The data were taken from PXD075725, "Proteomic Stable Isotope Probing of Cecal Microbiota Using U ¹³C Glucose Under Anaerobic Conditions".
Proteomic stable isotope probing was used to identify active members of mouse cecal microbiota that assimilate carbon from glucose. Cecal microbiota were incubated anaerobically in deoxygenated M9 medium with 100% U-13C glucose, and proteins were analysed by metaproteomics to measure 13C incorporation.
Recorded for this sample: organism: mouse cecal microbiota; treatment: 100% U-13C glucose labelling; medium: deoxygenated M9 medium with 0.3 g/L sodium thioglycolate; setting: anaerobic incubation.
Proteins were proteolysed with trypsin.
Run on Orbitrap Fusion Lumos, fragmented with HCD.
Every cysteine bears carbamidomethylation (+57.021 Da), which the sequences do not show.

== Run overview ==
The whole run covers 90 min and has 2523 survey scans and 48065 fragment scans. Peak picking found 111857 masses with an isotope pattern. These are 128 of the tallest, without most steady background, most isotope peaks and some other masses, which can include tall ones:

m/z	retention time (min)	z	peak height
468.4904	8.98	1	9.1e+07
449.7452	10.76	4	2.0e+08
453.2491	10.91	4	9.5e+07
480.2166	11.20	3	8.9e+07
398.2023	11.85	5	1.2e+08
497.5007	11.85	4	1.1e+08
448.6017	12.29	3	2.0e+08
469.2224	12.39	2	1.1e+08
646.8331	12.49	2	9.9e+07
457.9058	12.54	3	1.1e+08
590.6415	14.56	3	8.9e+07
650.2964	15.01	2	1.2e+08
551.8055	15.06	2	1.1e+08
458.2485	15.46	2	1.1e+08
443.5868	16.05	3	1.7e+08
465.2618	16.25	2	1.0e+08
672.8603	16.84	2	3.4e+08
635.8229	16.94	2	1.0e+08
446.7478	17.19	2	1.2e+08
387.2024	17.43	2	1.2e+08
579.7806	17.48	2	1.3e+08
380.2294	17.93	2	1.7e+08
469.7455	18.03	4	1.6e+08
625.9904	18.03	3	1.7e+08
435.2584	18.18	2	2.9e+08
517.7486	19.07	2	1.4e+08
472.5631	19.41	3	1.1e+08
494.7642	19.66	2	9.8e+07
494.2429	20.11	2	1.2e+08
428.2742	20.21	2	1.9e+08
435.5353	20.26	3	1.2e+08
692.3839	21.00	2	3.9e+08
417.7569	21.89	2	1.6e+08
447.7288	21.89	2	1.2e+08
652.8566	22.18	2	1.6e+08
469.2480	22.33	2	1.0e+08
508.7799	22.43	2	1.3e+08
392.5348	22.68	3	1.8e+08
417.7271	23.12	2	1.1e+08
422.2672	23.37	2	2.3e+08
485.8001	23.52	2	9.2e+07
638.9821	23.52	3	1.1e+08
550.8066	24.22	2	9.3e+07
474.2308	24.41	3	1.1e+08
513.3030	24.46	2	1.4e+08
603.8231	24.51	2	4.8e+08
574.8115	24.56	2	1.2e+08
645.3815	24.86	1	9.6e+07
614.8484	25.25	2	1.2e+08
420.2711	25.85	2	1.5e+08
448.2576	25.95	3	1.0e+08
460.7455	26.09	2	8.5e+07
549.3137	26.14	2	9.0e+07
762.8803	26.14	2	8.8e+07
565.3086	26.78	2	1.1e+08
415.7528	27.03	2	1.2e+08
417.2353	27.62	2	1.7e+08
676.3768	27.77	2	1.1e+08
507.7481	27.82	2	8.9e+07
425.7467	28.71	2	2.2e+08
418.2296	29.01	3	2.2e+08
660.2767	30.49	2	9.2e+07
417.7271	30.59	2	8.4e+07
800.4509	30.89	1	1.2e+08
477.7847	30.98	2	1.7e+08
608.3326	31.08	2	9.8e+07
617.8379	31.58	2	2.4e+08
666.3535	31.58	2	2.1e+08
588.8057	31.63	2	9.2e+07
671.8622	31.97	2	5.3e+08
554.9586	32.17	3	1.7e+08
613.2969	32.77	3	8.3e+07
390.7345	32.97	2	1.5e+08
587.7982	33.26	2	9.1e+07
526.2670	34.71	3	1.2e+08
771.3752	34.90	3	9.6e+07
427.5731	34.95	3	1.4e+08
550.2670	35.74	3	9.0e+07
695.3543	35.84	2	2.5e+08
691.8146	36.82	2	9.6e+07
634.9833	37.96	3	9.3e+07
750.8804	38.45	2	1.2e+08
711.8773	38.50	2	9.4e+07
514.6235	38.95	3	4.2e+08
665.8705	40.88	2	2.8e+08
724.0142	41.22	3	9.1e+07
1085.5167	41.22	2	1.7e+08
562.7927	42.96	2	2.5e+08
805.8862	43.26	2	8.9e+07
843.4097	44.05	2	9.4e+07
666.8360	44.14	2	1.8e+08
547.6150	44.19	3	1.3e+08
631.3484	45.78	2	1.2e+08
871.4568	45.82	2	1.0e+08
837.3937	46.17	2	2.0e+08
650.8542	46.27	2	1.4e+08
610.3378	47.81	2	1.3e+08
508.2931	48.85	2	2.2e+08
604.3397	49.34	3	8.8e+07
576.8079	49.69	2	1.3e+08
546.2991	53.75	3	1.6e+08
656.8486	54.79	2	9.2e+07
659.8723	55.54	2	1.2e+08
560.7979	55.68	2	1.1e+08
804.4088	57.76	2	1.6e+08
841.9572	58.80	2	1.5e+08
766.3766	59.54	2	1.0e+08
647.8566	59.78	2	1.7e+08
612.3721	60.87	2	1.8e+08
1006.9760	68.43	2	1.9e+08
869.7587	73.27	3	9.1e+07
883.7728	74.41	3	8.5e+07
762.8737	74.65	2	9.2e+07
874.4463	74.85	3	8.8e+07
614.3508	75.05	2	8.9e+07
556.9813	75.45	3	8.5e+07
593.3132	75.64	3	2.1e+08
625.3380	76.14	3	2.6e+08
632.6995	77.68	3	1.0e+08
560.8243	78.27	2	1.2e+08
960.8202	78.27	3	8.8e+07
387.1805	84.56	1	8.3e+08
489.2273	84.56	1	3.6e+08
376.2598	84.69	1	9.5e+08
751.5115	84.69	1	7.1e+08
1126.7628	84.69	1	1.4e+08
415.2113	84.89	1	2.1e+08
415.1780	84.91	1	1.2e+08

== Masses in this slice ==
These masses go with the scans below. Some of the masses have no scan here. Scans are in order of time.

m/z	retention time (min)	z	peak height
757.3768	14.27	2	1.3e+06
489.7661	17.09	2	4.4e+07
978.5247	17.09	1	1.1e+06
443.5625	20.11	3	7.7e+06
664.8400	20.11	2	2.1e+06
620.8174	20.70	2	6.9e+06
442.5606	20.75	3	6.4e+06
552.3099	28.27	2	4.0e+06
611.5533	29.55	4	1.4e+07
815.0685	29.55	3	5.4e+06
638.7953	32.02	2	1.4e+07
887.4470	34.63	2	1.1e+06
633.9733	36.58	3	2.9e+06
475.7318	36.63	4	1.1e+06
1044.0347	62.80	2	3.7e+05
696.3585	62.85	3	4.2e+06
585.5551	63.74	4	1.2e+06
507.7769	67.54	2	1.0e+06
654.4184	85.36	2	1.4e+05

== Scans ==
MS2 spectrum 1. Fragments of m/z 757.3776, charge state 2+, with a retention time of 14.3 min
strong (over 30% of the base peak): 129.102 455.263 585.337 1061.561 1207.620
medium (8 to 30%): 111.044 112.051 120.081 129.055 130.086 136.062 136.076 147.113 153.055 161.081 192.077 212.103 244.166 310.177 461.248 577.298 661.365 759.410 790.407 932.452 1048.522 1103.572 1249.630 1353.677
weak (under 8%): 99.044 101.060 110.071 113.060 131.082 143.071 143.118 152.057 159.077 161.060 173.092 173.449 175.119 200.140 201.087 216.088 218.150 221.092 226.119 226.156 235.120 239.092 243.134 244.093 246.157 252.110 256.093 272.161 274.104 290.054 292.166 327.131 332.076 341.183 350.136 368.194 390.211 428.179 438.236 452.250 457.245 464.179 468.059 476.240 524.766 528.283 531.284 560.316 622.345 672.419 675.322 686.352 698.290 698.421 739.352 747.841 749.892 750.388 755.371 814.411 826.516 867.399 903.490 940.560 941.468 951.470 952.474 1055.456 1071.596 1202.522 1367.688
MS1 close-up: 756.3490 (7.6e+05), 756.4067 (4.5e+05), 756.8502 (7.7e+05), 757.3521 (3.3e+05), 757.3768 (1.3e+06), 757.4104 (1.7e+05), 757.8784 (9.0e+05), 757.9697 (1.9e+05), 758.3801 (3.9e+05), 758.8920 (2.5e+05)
Potential peptides: not identified

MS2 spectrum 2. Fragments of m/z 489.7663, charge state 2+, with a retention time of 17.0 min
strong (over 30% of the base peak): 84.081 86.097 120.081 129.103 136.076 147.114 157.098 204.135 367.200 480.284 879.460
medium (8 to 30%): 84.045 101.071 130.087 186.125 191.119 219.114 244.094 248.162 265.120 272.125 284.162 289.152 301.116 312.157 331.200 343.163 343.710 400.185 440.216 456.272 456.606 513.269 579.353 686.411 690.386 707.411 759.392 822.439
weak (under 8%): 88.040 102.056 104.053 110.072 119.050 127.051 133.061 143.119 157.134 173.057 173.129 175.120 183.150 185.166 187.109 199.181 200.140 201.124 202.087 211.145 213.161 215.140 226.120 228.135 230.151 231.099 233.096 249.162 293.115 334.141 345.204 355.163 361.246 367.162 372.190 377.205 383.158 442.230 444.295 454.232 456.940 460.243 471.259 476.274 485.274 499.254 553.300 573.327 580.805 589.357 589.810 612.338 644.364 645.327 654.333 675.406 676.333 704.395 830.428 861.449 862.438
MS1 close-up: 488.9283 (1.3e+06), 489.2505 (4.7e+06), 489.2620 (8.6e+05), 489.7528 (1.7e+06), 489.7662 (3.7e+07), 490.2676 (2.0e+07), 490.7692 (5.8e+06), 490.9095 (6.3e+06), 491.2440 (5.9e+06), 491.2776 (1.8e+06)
Potential peptides:
1. VGDQVLYGK (99%)
Labelled peaks: 147.114: y1; 204.135: y2; 367.200: y3; 480.284: y4; 579.353: y5; 707.411: y6; 822.439: y7; 879.460: y8; 157.098: b2; 272.125: b3; 400.185: b4; 499.254: b5; 612.338: b6; 130.087: y1-NH3; 186.125: y2-H2O; 187.109: y2-NH3; 690.386: y6-NH3; 861.449: y8-H2O; 862.438: y8-NH3; 383.158: b4-NH3; 129.103: a2; 372.190: a4; 471.259: a5; 173.057: int. GD; 185.166: int. VL-CO; 200.140: int. QV-CO; 213.161: int. VL; 228.135: int. QV; 244.094: int. DQ; 301.116: int. GDQ; 343.163: int. DQV; 84.045: Imm-Q-NH3; 84.081: Imm-K-NH3; 86.097: Imm-L/I; 88.040: Imm-D; 101.071: Imm-Q; 136.076: Imm-Y

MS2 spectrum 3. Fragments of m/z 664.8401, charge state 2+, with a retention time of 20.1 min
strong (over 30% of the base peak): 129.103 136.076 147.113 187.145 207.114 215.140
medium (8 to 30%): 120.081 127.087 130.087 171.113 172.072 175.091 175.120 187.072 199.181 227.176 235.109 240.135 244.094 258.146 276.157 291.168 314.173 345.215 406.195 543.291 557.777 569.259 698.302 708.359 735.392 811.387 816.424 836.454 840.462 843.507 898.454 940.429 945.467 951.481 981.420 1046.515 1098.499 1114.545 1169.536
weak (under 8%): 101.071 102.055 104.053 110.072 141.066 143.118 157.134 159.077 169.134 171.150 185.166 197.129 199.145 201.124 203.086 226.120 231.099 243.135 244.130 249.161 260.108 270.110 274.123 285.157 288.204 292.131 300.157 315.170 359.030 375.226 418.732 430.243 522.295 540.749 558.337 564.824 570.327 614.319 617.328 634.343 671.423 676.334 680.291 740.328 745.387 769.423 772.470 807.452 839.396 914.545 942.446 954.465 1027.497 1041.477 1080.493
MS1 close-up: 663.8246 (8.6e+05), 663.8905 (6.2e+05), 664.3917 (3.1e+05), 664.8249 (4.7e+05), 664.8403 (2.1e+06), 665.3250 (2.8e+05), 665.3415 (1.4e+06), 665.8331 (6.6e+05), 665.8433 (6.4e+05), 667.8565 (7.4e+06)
Potential peptides:
1. TLYDKGEFVEK (99%)
Labelled peaks: 147.113: y1; 276.157: y2; 375.226: y3; 522.295: y4; 708.359: y6; 836.454: y7; 418.732: y7++; 951.481: y8; 1114.545: y9; 557.777: y9++; 614.319: y10++; 215.140: b2; 954.465: b8; 129.103: y1-H2O; 130.087: y1-NH3; 258.146: y2-H2O; 197.129: b2-H2O; 187.145: a2; 315.170: int. KGE; 102.055: Imm-E; 120.081: Imm-F; 136.076: Imm-Y

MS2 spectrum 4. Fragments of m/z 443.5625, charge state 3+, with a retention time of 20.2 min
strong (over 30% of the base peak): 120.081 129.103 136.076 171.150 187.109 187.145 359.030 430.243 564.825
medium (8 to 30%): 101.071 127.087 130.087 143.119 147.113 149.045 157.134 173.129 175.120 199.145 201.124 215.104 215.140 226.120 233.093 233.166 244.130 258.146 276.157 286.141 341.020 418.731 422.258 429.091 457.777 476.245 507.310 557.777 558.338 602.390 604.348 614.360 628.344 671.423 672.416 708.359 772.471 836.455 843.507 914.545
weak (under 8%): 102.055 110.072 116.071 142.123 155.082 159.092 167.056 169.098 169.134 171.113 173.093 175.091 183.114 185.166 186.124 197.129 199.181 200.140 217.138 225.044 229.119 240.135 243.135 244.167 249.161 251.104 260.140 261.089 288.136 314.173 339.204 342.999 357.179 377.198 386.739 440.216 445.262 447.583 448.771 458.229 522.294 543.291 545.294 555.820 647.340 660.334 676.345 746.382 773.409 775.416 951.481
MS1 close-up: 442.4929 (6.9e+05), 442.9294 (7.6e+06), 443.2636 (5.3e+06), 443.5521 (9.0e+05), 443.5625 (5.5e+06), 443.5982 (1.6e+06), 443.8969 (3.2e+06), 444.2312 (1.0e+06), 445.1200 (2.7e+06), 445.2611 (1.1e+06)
The same neutral mass as scan 3, in a different charge state and at about the same time. Recurring here: that scan's y1, y2, y4, y6, y7, y7++, y8 and y9++.
Potential peptides:
1. TLYDKGEFVEK (99%)
Labelled peaks: 147.113: y1; 276.157: y2; 522.294: y4; 708.359: y6; 836.455: y7; 418.731: y7++; 951.481: y8; 476.245: y8++; 557.777: y9++; 215.140: b2; 129.103: y1-H2O; 130.087: y1-NH3; 258.146: y2-H2O; 197.129: b2-H2O; 660.334: b6-H2O; 187.145: a2; 102.055: Imm-E; 120.081: Imm-F; 136.076: Imm-Y
Probably mixed in: VVDVAATIKPSAR, 3+, precursor 442.93. Ions: 175.120: y1; 199.145: b2; 314.173: b3; 430.243: y4; 558.338: y5; 671.423: y6; 772.471: y7; 843.507: y8; 914.545: y9

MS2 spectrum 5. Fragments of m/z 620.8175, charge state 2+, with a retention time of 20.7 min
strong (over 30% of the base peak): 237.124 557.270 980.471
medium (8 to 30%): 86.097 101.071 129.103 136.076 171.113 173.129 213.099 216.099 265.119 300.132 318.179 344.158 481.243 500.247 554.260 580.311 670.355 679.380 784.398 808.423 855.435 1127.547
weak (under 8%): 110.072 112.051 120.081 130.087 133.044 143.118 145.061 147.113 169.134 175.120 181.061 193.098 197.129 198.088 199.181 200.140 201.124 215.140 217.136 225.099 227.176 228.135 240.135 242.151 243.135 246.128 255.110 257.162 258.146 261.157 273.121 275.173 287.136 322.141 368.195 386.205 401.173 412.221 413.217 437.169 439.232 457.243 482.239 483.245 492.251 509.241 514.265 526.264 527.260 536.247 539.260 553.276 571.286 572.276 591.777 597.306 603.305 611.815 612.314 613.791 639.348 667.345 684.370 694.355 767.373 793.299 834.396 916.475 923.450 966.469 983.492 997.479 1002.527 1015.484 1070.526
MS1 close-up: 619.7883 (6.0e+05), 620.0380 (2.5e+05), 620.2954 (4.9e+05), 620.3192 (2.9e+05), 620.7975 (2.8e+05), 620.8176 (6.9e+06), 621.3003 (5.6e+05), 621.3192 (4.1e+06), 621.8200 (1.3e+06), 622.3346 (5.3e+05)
Potential peptides:
1. IGSQANIGSLSHG (99%)
Labelled peaks: 213.099: y2; 300.132: y3; 413.217: y4; 500.247: y5; 557.270: y6; 670.355: y7; 784.398: y8; 855.435: y9; 983.492: y10; 492.251: y10++; 1070.526: y11; 1127.547: y12; 171.113: b2; 258.146: b3; 386.205: b4; 457.243: b5; 571.286: b6; 684.370: b7; 482.239: y5-H2O; 539.260: y6-H2O; 767.373: y8-NH3; 966.469: y10-NH3; 483.245: y10-H2O++; 240.135: b3-H2O; 368.195: b4-H2O; 439.232: b5-H2O; 553.276: b6-H2O; 554.260: b6-NH3; 667.345: b7-NH3; 143.118: a2; 611.815: parent-H2O++; 145.061: int. GS; 173.129: int. SL-CO; 198.088: int. SQ-H2O; 200.140: int. NI-CO; 201.124: int. SL; 216.099: int. SQ; 225.099: int. SH; 228.135: int. NI; 255.110: int. GSQ-H2O; 273.121: int. GSQ; 287.136: int. SQA; 344.158: int. GSQA; 86.097: Imm-L/I; 101.071: Imm-Q; 110.072: Imm-H; 612.314: parent-H2O++ isotope

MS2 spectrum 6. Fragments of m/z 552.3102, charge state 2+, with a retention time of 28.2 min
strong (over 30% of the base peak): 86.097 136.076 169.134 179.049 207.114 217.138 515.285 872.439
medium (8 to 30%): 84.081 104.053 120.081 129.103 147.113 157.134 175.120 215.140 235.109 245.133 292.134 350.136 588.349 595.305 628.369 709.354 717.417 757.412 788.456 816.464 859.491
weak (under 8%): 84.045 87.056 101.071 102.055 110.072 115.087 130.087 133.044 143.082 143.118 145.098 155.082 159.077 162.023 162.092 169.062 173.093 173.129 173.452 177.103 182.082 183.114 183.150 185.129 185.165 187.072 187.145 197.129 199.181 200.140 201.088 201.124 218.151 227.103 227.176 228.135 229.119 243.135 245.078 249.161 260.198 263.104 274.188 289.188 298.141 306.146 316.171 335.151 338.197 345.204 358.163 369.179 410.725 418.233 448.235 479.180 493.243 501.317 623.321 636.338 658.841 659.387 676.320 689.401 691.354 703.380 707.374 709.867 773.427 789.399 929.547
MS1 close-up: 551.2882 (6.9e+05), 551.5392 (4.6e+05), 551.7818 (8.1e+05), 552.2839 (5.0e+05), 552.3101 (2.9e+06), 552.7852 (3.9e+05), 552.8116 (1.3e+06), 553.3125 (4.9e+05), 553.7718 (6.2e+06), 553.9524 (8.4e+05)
Potential peptides:
1. LMAAGATVEIK (70%)
Labelled peaks: 147.113: y1; 260.198: y2; 717.417: y7; 788.456: y8; 859.491: y9; 245.133: b2; 316.171: b3; 129.103: y1-H2O; 130.087: y1-NH3; 217.138: a2; 84.045: Imm-E-H2O; 84.081: Imm-K-NH3; 86.097: Imm-L/I; 102.055: Imm-E; 104.053: Imm-M

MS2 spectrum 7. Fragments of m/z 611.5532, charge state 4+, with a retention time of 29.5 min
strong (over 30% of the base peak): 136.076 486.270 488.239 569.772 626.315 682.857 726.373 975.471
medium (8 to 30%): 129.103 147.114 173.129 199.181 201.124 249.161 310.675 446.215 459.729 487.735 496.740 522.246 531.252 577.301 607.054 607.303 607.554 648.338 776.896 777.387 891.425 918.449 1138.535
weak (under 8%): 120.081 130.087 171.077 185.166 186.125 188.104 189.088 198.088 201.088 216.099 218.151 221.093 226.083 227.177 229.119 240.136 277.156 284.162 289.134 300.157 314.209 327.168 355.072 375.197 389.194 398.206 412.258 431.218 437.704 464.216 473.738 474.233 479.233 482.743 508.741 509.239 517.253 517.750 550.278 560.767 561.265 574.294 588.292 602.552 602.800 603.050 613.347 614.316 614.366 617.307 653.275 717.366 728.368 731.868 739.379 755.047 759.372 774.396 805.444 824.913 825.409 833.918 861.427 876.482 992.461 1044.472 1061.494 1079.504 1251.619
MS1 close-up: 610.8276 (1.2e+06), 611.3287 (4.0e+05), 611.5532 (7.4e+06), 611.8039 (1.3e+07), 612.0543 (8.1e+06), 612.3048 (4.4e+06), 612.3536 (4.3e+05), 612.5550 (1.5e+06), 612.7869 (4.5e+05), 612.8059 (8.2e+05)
Potential peptides:
1. YGKDLAENTSILYGGSCKPGNAK (99%)
Labelled peaks: 147.114: y1; 218.151: y2; 486.270: y5; 614.366: y6; 774.396: y7; 861.427: y8; 431.218: y8++; 918.449: y9; 459.729: y9++; 975.471: y10; 488.239: y10++; 1138.535: y11; 569.772: y11++; 1251.619: y12; 626.315: y12++; 682.857: y13++; 726.373: y14++; 776.896: y15++; 833.918: y16++; 221.093: b2; 464.216: b4; 577.301: b5; 648.338: b6; 777.387: b7; 389.194: b7++; 891.425: b8; 446.215: b8++; 496.740: b9++; 1079.504: b10; 129.103: y1-H2O; 130.087: y1-NH3; 201.124: y2-NH3; 479.233: y10-H2O++; 560.767: y11-H2O++; 617.307: y12-H2O++; 717.366: y14-H2O++; 824.913: y16-H2O++; 825.409: y16-NH3++; 759.372: b7-H2O; 437.704: b8-NH3++; 487.735: b9-H2O++; 1061.494: b10-H2O; 531.252: b10-H2O++; 607.054: parent-H2O++++; 607.303: parent-NH3++++; 171.077: int. TS-H2O; 186.125: int. GK; 188.104: int. NT-CO; 189.088: int. TS; 198.088: int. NT-H2O; 199.181: int. IL-CO; 201.088: int. AE; 216.099: int. NT; 227.177: int. IL; 229.119: int. DL; 249.161: int. LY-CO; 277.156: int. LY; 289.134: int. CK; 300.157: int. DLA; 314.209: int. SIL; 136.076: Imm-Y; 561.265: y11-H2O++ isotope; 607.554: parent-NH3++++ isotope

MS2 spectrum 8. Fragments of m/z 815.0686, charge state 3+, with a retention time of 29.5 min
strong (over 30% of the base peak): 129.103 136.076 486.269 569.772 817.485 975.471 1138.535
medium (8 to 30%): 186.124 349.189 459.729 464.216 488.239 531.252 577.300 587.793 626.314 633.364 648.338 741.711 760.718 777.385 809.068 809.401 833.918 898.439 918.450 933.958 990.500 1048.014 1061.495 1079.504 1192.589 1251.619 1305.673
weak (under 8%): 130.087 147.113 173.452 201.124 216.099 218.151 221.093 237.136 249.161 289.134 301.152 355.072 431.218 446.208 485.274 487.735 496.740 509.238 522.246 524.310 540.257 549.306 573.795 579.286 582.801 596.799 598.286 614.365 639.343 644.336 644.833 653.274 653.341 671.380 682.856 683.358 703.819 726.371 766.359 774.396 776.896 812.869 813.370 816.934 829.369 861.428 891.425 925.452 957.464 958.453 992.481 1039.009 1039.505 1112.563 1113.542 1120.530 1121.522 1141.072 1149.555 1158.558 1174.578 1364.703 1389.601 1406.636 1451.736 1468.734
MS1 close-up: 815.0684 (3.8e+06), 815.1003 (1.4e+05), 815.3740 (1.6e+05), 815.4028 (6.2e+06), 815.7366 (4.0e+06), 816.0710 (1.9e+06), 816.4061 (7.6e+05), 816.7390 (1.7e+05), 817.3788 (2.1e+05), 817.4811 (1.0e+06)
The same neutral mass as scan 7, in a different charge state and at about the same time. The peaks in common include that scan's y11, y11++, y12, y12++, y13++, y14++, y15++ and y16++.
Potential peptides:
1. YGKDLAENTSILYGGSCKPGNAK (99%)
Labelled peaks: 147.113: y1; 218.151: y2; 486.269: y5; 614.365: y6; 774.396: y7; 861.428: y8; 431.218: y8++; 918.450: y9; 459.729: y9++; 975.471: y10; 488.239: y10++; 1138.535: y11; 569.772: y11++; 1251.619: y12; 626.314: y12++; 1364.703: y13; 682.856: y13++; 1451.736: y14; 726.371: y14++; 776.896: y15++; 833.918: y16++; 898.439: y17++; 933.958: y18++; 990.500: y19++; 1048.014: y20++; 741.711: y21+++; 760.718: y22+++; 221.093: b2; 349.189: b3; 464.216: b4; 577.300: b5; 648.338: b6; 777.385: b7; 891.425: b8; 992.481: b9; 496.740: b9++; 1079.504: b10; 540.257: b10++; 1192.589: b11; 596.799: b11++; 1305.673: b12; 653.341: b12++; 1468.734: b13; 1113.542: b21++; 129.103: y1-H2O; 130.087: y1-NH3; 201.124: y2-NH3; 957.464: y10-H2O; 958.453: y10-NH3; 1120.530: y11-H2O; 925.452: y18-NH3++; 1039.009: y20-H2O++; 1039.505: y20-NH3++; 487.735: b9-H2O++; 1061.495: b10-H2O; 531.252: b10-H2O++; 1174.578: b11-H2O; 587.793: b11-H2O++; 644.336: b12-H2O++; 644.833: b12-NH3++; 549.306: a5; 809.068: parent-H2O+++; 809.401: parent-NH3+++; 186.124: int. GK; 216.099: int. NT; 289.134: int. CK; 301.152: int. GKD; 136.076: Imm-Y; 683.358: y13++ isotope

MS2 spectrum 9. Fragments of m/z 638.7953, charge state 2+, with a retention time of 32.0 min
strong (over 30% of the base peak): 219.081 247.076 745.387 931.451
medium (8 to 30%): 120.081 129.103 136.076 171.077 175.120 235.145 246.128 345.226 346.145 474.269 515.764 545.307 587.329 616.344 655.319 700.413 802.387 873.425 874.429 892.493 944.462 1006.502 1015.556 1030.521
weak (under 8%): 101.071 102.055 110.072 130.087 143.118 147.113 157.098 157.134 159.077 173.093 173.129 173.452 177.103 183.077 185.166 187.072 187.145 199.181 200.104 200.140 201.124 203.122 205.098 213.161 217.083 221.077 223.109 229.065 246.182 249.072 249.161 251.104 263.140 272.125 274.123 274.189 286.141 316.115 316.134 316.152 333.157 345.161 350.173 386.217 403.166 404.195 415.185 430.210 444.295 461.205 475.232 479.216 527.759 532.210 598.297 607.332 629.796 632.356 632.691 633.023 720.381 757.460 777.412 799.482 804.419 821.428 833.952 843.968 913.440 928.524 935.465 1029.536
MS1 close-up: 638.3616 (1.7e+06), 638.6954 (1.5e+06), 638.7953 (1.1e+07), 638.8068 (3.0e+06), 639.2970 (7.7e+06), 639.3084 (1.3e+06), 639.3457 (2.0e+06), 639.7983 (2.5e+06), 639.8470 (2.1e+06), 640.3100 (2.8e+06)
Potential peptides:
1. DMVGEEAAEAVR (99%)
Labelled peaks: 175.120: y1; 274.189: y2; 345.226: y3; 474.269: y4; 545.307: y5; 616.344: y6; 745.387: y7; 874.429: y8; 931.451: y9; 1030.521: y10; 515.764: y10++; 247.076: b2; 346.145: b3; 403.166: b4; 532.210: b5; 913.440: y9-H2O; 229.065: b2-H2O; 219.081: a2; 629.796: parent-H2O++; 129.103: int. VG-CO; 157.098: int. VG; 159.077: int. GE-CO; 187.072: int. GE; 272.125: int. EAA; 286.141: int. VGE; 316.115: int. GEE; 415.185: int. VGEE; 102.055: Imm-E
Probably mixed in: VYSEVIGNIQR, 2+, precursor 639.35. Ions: 263.140: b2; 350.173: b3; 479.216: b4; 587.329: y5; 700.413: y6; 799.482: y7; 928.524: y8; 1015.556: y9

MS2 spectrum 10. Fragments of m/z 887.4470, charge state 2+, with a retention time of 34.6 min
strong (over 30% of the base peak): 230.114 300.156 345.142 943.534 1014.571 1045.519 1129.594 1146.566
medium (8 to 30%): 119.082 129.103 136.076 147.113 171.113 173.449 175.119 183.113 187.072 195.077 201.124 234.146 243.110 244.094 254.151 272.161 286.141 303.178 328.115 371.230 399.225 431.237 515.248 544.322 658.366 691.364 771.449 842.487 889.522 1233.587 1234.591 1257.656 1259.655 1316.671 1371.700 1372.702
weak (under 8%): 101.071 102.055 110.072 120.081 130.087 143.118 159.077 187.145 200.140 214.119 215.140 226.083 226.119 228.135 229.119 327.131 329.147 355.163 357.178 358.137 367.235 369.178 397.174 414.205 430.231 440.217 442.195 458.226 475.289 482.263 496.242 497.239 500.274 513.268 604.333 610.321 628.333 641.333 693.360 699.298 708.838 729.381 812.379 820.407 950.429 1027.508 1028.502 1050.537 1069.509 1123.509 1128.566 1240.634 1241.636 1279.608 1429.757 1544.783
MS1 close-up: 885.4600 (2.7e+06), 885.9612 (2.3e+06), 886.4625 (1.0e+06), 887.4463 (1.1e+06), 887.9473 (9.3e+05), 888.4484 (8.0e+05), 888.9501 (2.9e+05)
Potential peptides:
1. TQDLGLTPQESEQLSK (99%)
Labelled peaks: 147.113: y1; 234.146: y2; 475.289: y4; 604.333: y5; 691.364: y6; 820.407: y7; 1045.519: y9; 1146.566: y10; 1259.655: y11; 1316.671: y12; 1429.757: y13; 1544.783: y14; 230.114: b2; 345.142: b3; 458.226: b4; 515.248: b5; 628.333: b6; 729.381: b7; 129.103: y1-H2O; 130.087: y1-NH3; 1027.508: y9-H2O; 1028.502: y9-NH3; 1128.566: y10-H2O; 1241.636: y11-H2O; 327.131: b3-H2O; 328.115: b3-NH3; 440.217: b4-H2O; 497.239: b5-H2O; 610.321: b6-H2O; 430.231: a4; 254.151: int. GLT-H2O; 272.161: int. GLT; 286.141: int. DLG; 355.163: int. PQE; 357.178: int. QDL; 399.225: int. DLGL; 442.195: int. PQES; 699.298: int. PQESEQ; 101.071: Imm-Q; 102.055: Imm-E

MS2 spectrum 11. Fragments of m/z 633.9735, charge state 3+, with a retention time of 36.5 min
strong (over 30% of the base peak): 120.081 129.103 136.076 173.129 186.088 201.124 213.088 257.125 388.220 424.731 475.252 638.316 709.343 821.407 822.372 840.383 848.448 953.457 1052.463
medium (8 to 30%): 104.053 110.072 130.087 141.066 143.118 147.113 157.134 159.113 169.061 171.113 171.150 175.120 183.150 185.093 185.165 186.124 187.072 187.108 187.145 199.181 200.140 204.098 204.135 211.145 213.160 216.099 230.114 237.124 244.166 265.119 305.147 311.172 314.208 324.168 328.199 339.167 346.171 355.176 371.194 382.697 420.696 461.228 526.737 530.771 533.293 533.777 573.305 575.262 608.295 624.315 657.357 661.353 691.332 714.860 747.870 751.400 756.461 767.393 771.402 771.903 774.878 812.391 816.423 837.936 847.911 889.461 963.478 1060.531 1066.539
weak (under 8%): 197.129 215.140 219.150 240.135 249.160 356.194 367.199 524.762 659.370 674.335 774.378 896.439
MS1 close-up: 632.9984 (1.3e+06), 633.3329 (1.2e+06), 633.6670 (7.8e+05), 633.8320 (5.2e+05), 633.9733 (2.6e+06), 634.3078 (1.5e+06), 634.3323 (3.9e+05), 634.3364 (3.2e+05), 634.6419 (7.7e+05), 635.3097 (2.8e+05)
Potential peptides:
1. SVHHFTMPDPLYSPSGK (99%)
Labelled peaks: 147.113: y1; 204.135: y2; 388.220: y4; 475.252: y5; 638.316: y6; 751.400: y7; 848.448: y8; 424.731: y8++; 963.478: y9; 1060.531: y10; 530.771: y10++; 187.108: b2; 324.168: b3; 461.228: b4; 608.295: b5; 709.343: b6; 355.176: b6++; 840.383: b7; 420.696: b7++; 1052.463: b9; 526.737: b9++; 575.262: b10++; 129.103: y1-H2O; 130.087: y1-NH3; 186.124: y2-H2O; 371.194: y4-NH3; 367.199: y7-H2O++; 691.332: b6-H2O; 346.171: b6-H2O++; 822.372: b7-H2O; 159.113: a2; 812.391: a7; 183.150: int. PL-CO; 185.093: int. SP; 211.145: int. PL; 213.088: int. PD; 104.053: Imm-M; 110.072: Imm-H; 120.081: Imm-F; 136.076: Imm-Y

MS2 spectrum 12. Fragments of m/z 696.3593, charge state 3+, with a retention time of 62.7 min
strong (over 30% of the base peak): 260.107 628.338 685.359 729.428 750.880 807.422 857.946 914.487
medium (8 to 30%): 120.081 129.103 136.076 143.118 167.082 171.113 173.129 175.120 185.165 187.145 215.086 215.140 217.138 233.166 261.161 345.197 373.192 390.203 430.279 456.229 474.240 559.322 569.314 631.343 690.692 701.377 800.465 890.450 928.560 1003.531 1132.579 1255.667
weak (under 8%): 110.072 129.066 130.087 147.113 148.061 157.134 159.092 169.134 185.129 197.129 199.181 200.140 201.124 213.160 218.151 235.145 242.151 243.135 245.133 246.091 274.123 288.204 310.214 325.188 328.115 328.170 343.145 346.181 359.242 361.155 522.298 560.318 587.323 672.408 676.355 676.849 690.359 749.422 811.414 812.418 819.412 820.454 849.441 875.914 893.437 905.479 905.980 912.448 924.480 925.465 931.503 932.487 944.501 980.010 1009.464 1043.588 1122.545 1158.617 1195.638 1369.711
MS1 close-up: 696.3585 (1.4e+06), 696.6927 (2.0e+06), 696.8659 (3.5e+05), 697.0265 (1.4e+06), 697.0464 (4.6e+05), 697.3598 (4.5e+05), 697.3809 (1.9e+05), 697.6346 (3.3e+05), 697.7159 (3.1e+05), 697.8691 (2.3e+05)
Potential peptides:
1. GAMLTIMNPDDKAGLEAALR (99%)
Labelled peaks: 175.120: y1; 288.204: y2; 359.242: y3; 430.279: y4; 559.322: y5; 672.408: y6; 729.428: y7; 800.465: y8; 928.560: y9; 1043.588: y10; 522.298: y10++; 1158.617: y11; 1255.667: y12; 628.338: y12++; 1369.711: y13; 685.359: y13++; 750.880: y14++; 807.422: y15++; 857.946: y16++; 914.487: y17++; 980.010: y18++; 129.066: b2; 260.107: b3; 373.192: b4; 474.240: b5; 587.323: b6; 676.355: y13-H2O++; 676.849: y13-NH3++; 849.441: y16-NH3++; 905.479: y17-H2O++; 905.980: y17-NH3++; 456.229: b5-H2O; 569.314: b6-H2O; 345.197: a4; 690.359: parent-H2O+++; 690.692: parent-NH3+++; 143.118: int. GL-CO; 157.134: int. AL-CO; 171.113: int. GL; 185.129: int. AL; 187.145: int. LT-CO; 197.129: int. LT-H2O; 200.140: int. KA; 215.140: int. LT; 217.138: int. ML-CO; 242.151: int. AGL; 243.135: int. LE; 245.133: int. ML; 246.091: int. MN; 328.115: int. PDD; 328.170: int. MLT-H2O; 343.145: int. MNP; 346.181: int. MLT

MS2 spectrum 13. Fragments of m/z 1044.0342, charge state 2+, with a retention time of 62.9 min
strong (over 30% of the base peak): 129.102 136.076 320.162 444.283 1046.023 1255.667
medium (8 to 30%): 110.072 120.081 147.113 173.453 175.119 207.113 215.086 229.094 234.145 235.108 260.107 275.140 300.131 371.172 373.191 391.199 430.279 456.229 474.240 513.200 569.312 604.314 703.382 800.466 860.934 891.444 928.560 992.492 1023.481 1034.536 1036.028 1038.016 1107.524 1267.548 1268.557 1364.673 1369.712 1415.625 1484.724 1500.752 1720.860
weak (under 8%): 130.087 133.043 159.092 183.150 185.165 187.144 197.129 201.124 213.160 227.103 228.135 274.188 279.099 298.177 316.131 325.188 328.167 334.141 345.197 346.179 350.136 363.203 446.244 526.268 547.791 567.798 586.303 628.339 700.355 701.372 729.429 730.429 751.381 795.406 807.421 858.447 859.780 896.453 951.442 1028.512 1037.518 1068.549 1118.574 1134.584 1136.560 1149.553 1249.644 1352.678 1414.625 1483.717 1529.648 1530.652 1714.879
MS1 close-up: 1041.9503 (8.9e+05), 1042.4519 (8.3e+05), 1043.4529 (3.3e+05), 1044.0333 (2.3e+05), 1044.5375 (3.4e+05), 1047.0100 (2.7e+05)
Same neutral mass as scan 12, at another charge and at about the same time. The peaks in common include scan 12's y4, y7, y8, y9, y12, y12++, y13 and y15++.
Potential peptides:
1. GAMLTIMNPDDKAGLEAALR (99%)
Labelled peaks: 175.119: y1; 430.279: y4; 729.429: y7; 800.466: y8; 928.560: y9; 1255.667: y12; 628.339: y12++; 1369.712: y13; 1500.752: y14; 807.421: y15++; 1714.879: y16; 260.107: b3; 373.191: b4; 474.240: b5; 1352.678: y13-NH3; 1483.717: y14-NH3; 456.229: b5-H2O; 569.312: b6-H2O; 700.355: b7-H2O; 345.197: a4; 446.244: a5; 346.179: int. MLT; 1484.724: y14-NH3 isotope

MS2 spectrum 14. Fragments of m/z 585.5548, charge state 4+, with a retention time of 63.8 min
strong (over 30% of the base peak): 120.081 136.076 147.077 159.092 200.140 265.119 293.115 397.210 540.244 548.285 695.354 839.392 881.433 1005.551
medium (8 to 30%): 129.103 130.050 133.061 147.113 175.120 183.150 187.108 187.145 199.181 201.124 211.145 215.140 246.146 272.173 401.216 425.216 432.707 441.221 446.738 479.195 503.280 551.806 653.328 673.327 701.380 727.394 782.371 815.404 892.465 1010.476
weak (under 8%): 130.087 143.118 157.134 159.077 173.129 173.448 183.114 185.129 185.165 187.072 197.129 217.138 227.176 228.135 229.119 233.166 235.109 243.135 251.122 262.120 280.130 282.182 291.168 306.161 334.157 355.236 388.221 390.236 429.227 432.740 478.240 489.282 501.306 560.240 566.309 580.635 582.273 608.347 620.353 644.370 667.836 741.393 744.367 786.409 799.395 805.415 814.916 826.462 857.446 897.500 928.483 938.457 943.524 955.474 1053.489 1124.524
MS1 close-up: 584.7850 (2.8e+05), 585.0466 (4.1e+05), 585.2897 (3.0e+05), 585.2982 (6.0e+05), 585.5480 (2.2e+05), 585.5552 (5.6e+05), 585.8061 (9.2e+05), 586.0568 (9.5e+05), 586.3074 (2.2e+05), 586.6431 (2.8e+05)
Potential peptides:
1. KGNHIDNLIPIADVGELDSYR (99%)
Labelled peaks: 175.120: y1; 425.216: y3; 540.244: y4; 653.328: y5; 782.371: y6; 839.392: y7; 938.457: y8; 1053.489: y9; 1124.524: y10; 667.836: y12++; 892.465: b8; 446.738: b8++; 1005.551: b9; 503.280: b9++; 551.806: b10++; 608.347: b11++; 701.380: b13++; 272.173: a3; 282.182: int. PIA; 397.210: int. PIAD; 136.076: Imm-Y

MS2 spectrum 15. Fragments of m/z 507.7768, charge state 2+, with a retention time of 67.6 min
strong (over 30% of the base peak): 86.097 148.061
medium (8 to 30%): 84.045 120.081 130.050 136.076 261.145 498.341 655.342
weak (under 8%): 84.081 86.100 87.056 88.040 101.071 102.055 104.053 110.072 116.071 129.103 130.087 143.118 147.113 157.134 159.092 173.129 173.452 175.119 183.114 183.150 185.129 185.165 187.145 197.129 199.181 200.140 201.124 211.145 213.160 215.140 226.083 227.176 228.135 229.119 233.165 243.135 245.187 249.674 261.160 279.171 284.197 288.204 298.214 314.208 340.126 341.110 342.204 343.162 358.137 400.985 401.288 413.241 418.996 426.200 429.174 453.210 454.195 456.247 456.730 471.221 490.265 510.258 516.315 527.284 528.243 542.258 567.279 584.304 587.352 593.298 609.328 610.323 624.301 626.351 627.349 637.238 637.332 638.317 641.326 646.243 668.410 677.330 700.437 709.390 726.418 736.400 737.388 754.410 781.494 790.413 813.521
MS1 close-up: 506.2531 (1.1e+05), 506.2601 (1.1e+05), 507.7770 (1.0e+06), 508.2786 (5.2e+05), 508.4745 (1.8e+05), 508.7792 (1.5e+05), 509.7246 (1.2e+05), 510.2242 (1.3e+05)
Potential peptides:
1. QNDILAVIE (99%)
Labelled peaks: 148.061: y1; 261.145: y2; 358.137: b3; 471.221: b4; 584.304: b5; 655.342: b6; 754.410: b7; 130.050: y1-H2O; 243.135: y2-H2O; 342.204: y3-H2O; 413.241: y4-H2O; 226.083: b2-NH3; 340.126: b3-H2O; 341.110: b3-NH3; 453.210: b4-H2O; 454.195: b4-NH3; 567.279: b5-NH3; 637.332: b6-H2O; 638.317: b6-NH3; 736.400: b7-H2O; 737.388: b7-NH3; 101.071: a1; 627.349: a6; 726.418: a7; 157.134: int. LA-CO; 185.129: int. LA; 185.165: int. VI-CO; 199.181: int. IL-CO; 201.124: int. DI-CO; 213.160: int. VI; 227.176: int. IL; 229.119: int. DI; 284.197: int. LAV; 298.214: int. ILA; 343.162: int. NDI; 456.247: int. NDIL; 84.045: Imm-E-H2O; 86.097: Imm-L/I; 87.056: Imm-N; 88.040: Imm-D; 102.055: Imm-E

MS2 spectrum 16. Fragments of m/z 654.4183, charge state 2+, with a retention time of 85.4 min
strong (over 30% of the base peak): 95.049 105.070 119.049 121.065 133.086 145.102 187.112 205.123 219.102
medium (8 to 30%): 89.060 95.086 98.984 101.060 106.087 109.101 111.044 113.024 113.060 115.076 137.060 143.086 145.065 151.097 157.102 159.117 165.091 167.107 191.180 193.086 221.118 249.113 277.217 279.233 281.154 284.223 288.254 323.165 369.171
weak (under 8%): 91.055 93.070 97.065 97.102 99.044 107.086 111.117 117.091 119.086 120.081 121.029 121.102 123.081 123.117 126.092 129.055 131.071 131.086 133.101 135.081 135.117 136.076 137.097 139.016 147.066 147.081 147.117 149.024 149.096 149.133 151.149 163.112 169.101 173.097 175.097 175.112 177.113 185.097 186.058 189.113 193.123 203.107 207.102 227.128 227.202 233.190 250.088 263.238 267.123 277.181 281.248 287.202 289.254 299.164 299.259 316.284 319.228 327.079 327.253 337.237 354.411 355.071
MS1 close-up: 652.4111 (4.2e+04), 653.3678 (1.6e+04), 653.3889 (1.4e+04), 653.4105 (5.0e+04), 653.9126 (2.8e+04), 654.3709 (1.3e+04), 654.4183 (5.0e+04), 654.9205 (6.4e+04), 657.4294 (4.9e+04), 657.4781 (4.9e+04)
Potential peptides: no reliable match

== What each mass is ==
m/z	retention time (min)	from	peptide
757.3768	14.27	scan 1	unknown
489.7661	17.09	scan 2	VGDQVLYGK
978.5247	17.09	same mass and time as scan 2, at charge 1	VGDQVLYGK
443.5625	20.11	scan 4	TLYDKGEFVEK
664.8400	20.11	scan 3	TLYDKGEFVEK
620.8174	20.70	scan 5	IGSQANIGSLSHG
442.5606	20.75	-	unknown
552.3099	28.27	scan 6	LMAAGATVEIK (uncertain)
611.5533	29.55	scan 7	YGKDLAENTSILYGGSCKPGNAK
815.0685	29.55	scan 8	YGKDLAENTSILYGGSCKPGNAK
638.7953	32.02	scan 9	DMVGEEAAEAVR
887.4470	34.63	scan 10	TQDLGLTPQESEQLSK
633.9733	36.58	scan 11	SVHHFTMPDPLYSPSGK
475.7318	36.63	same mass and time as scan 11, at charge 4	SVHHFTMPDPLYSPSGK
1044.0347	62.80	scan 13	GAMLTIMNPDDKAGLEAALR
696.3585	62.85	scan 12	GAMLTIMNPDDKAGLEAALR
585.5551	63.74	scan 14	KGNHIDNLIPIADVGELDSYR
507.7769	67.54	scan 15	QNDILAVIE
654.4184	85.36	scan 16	unknown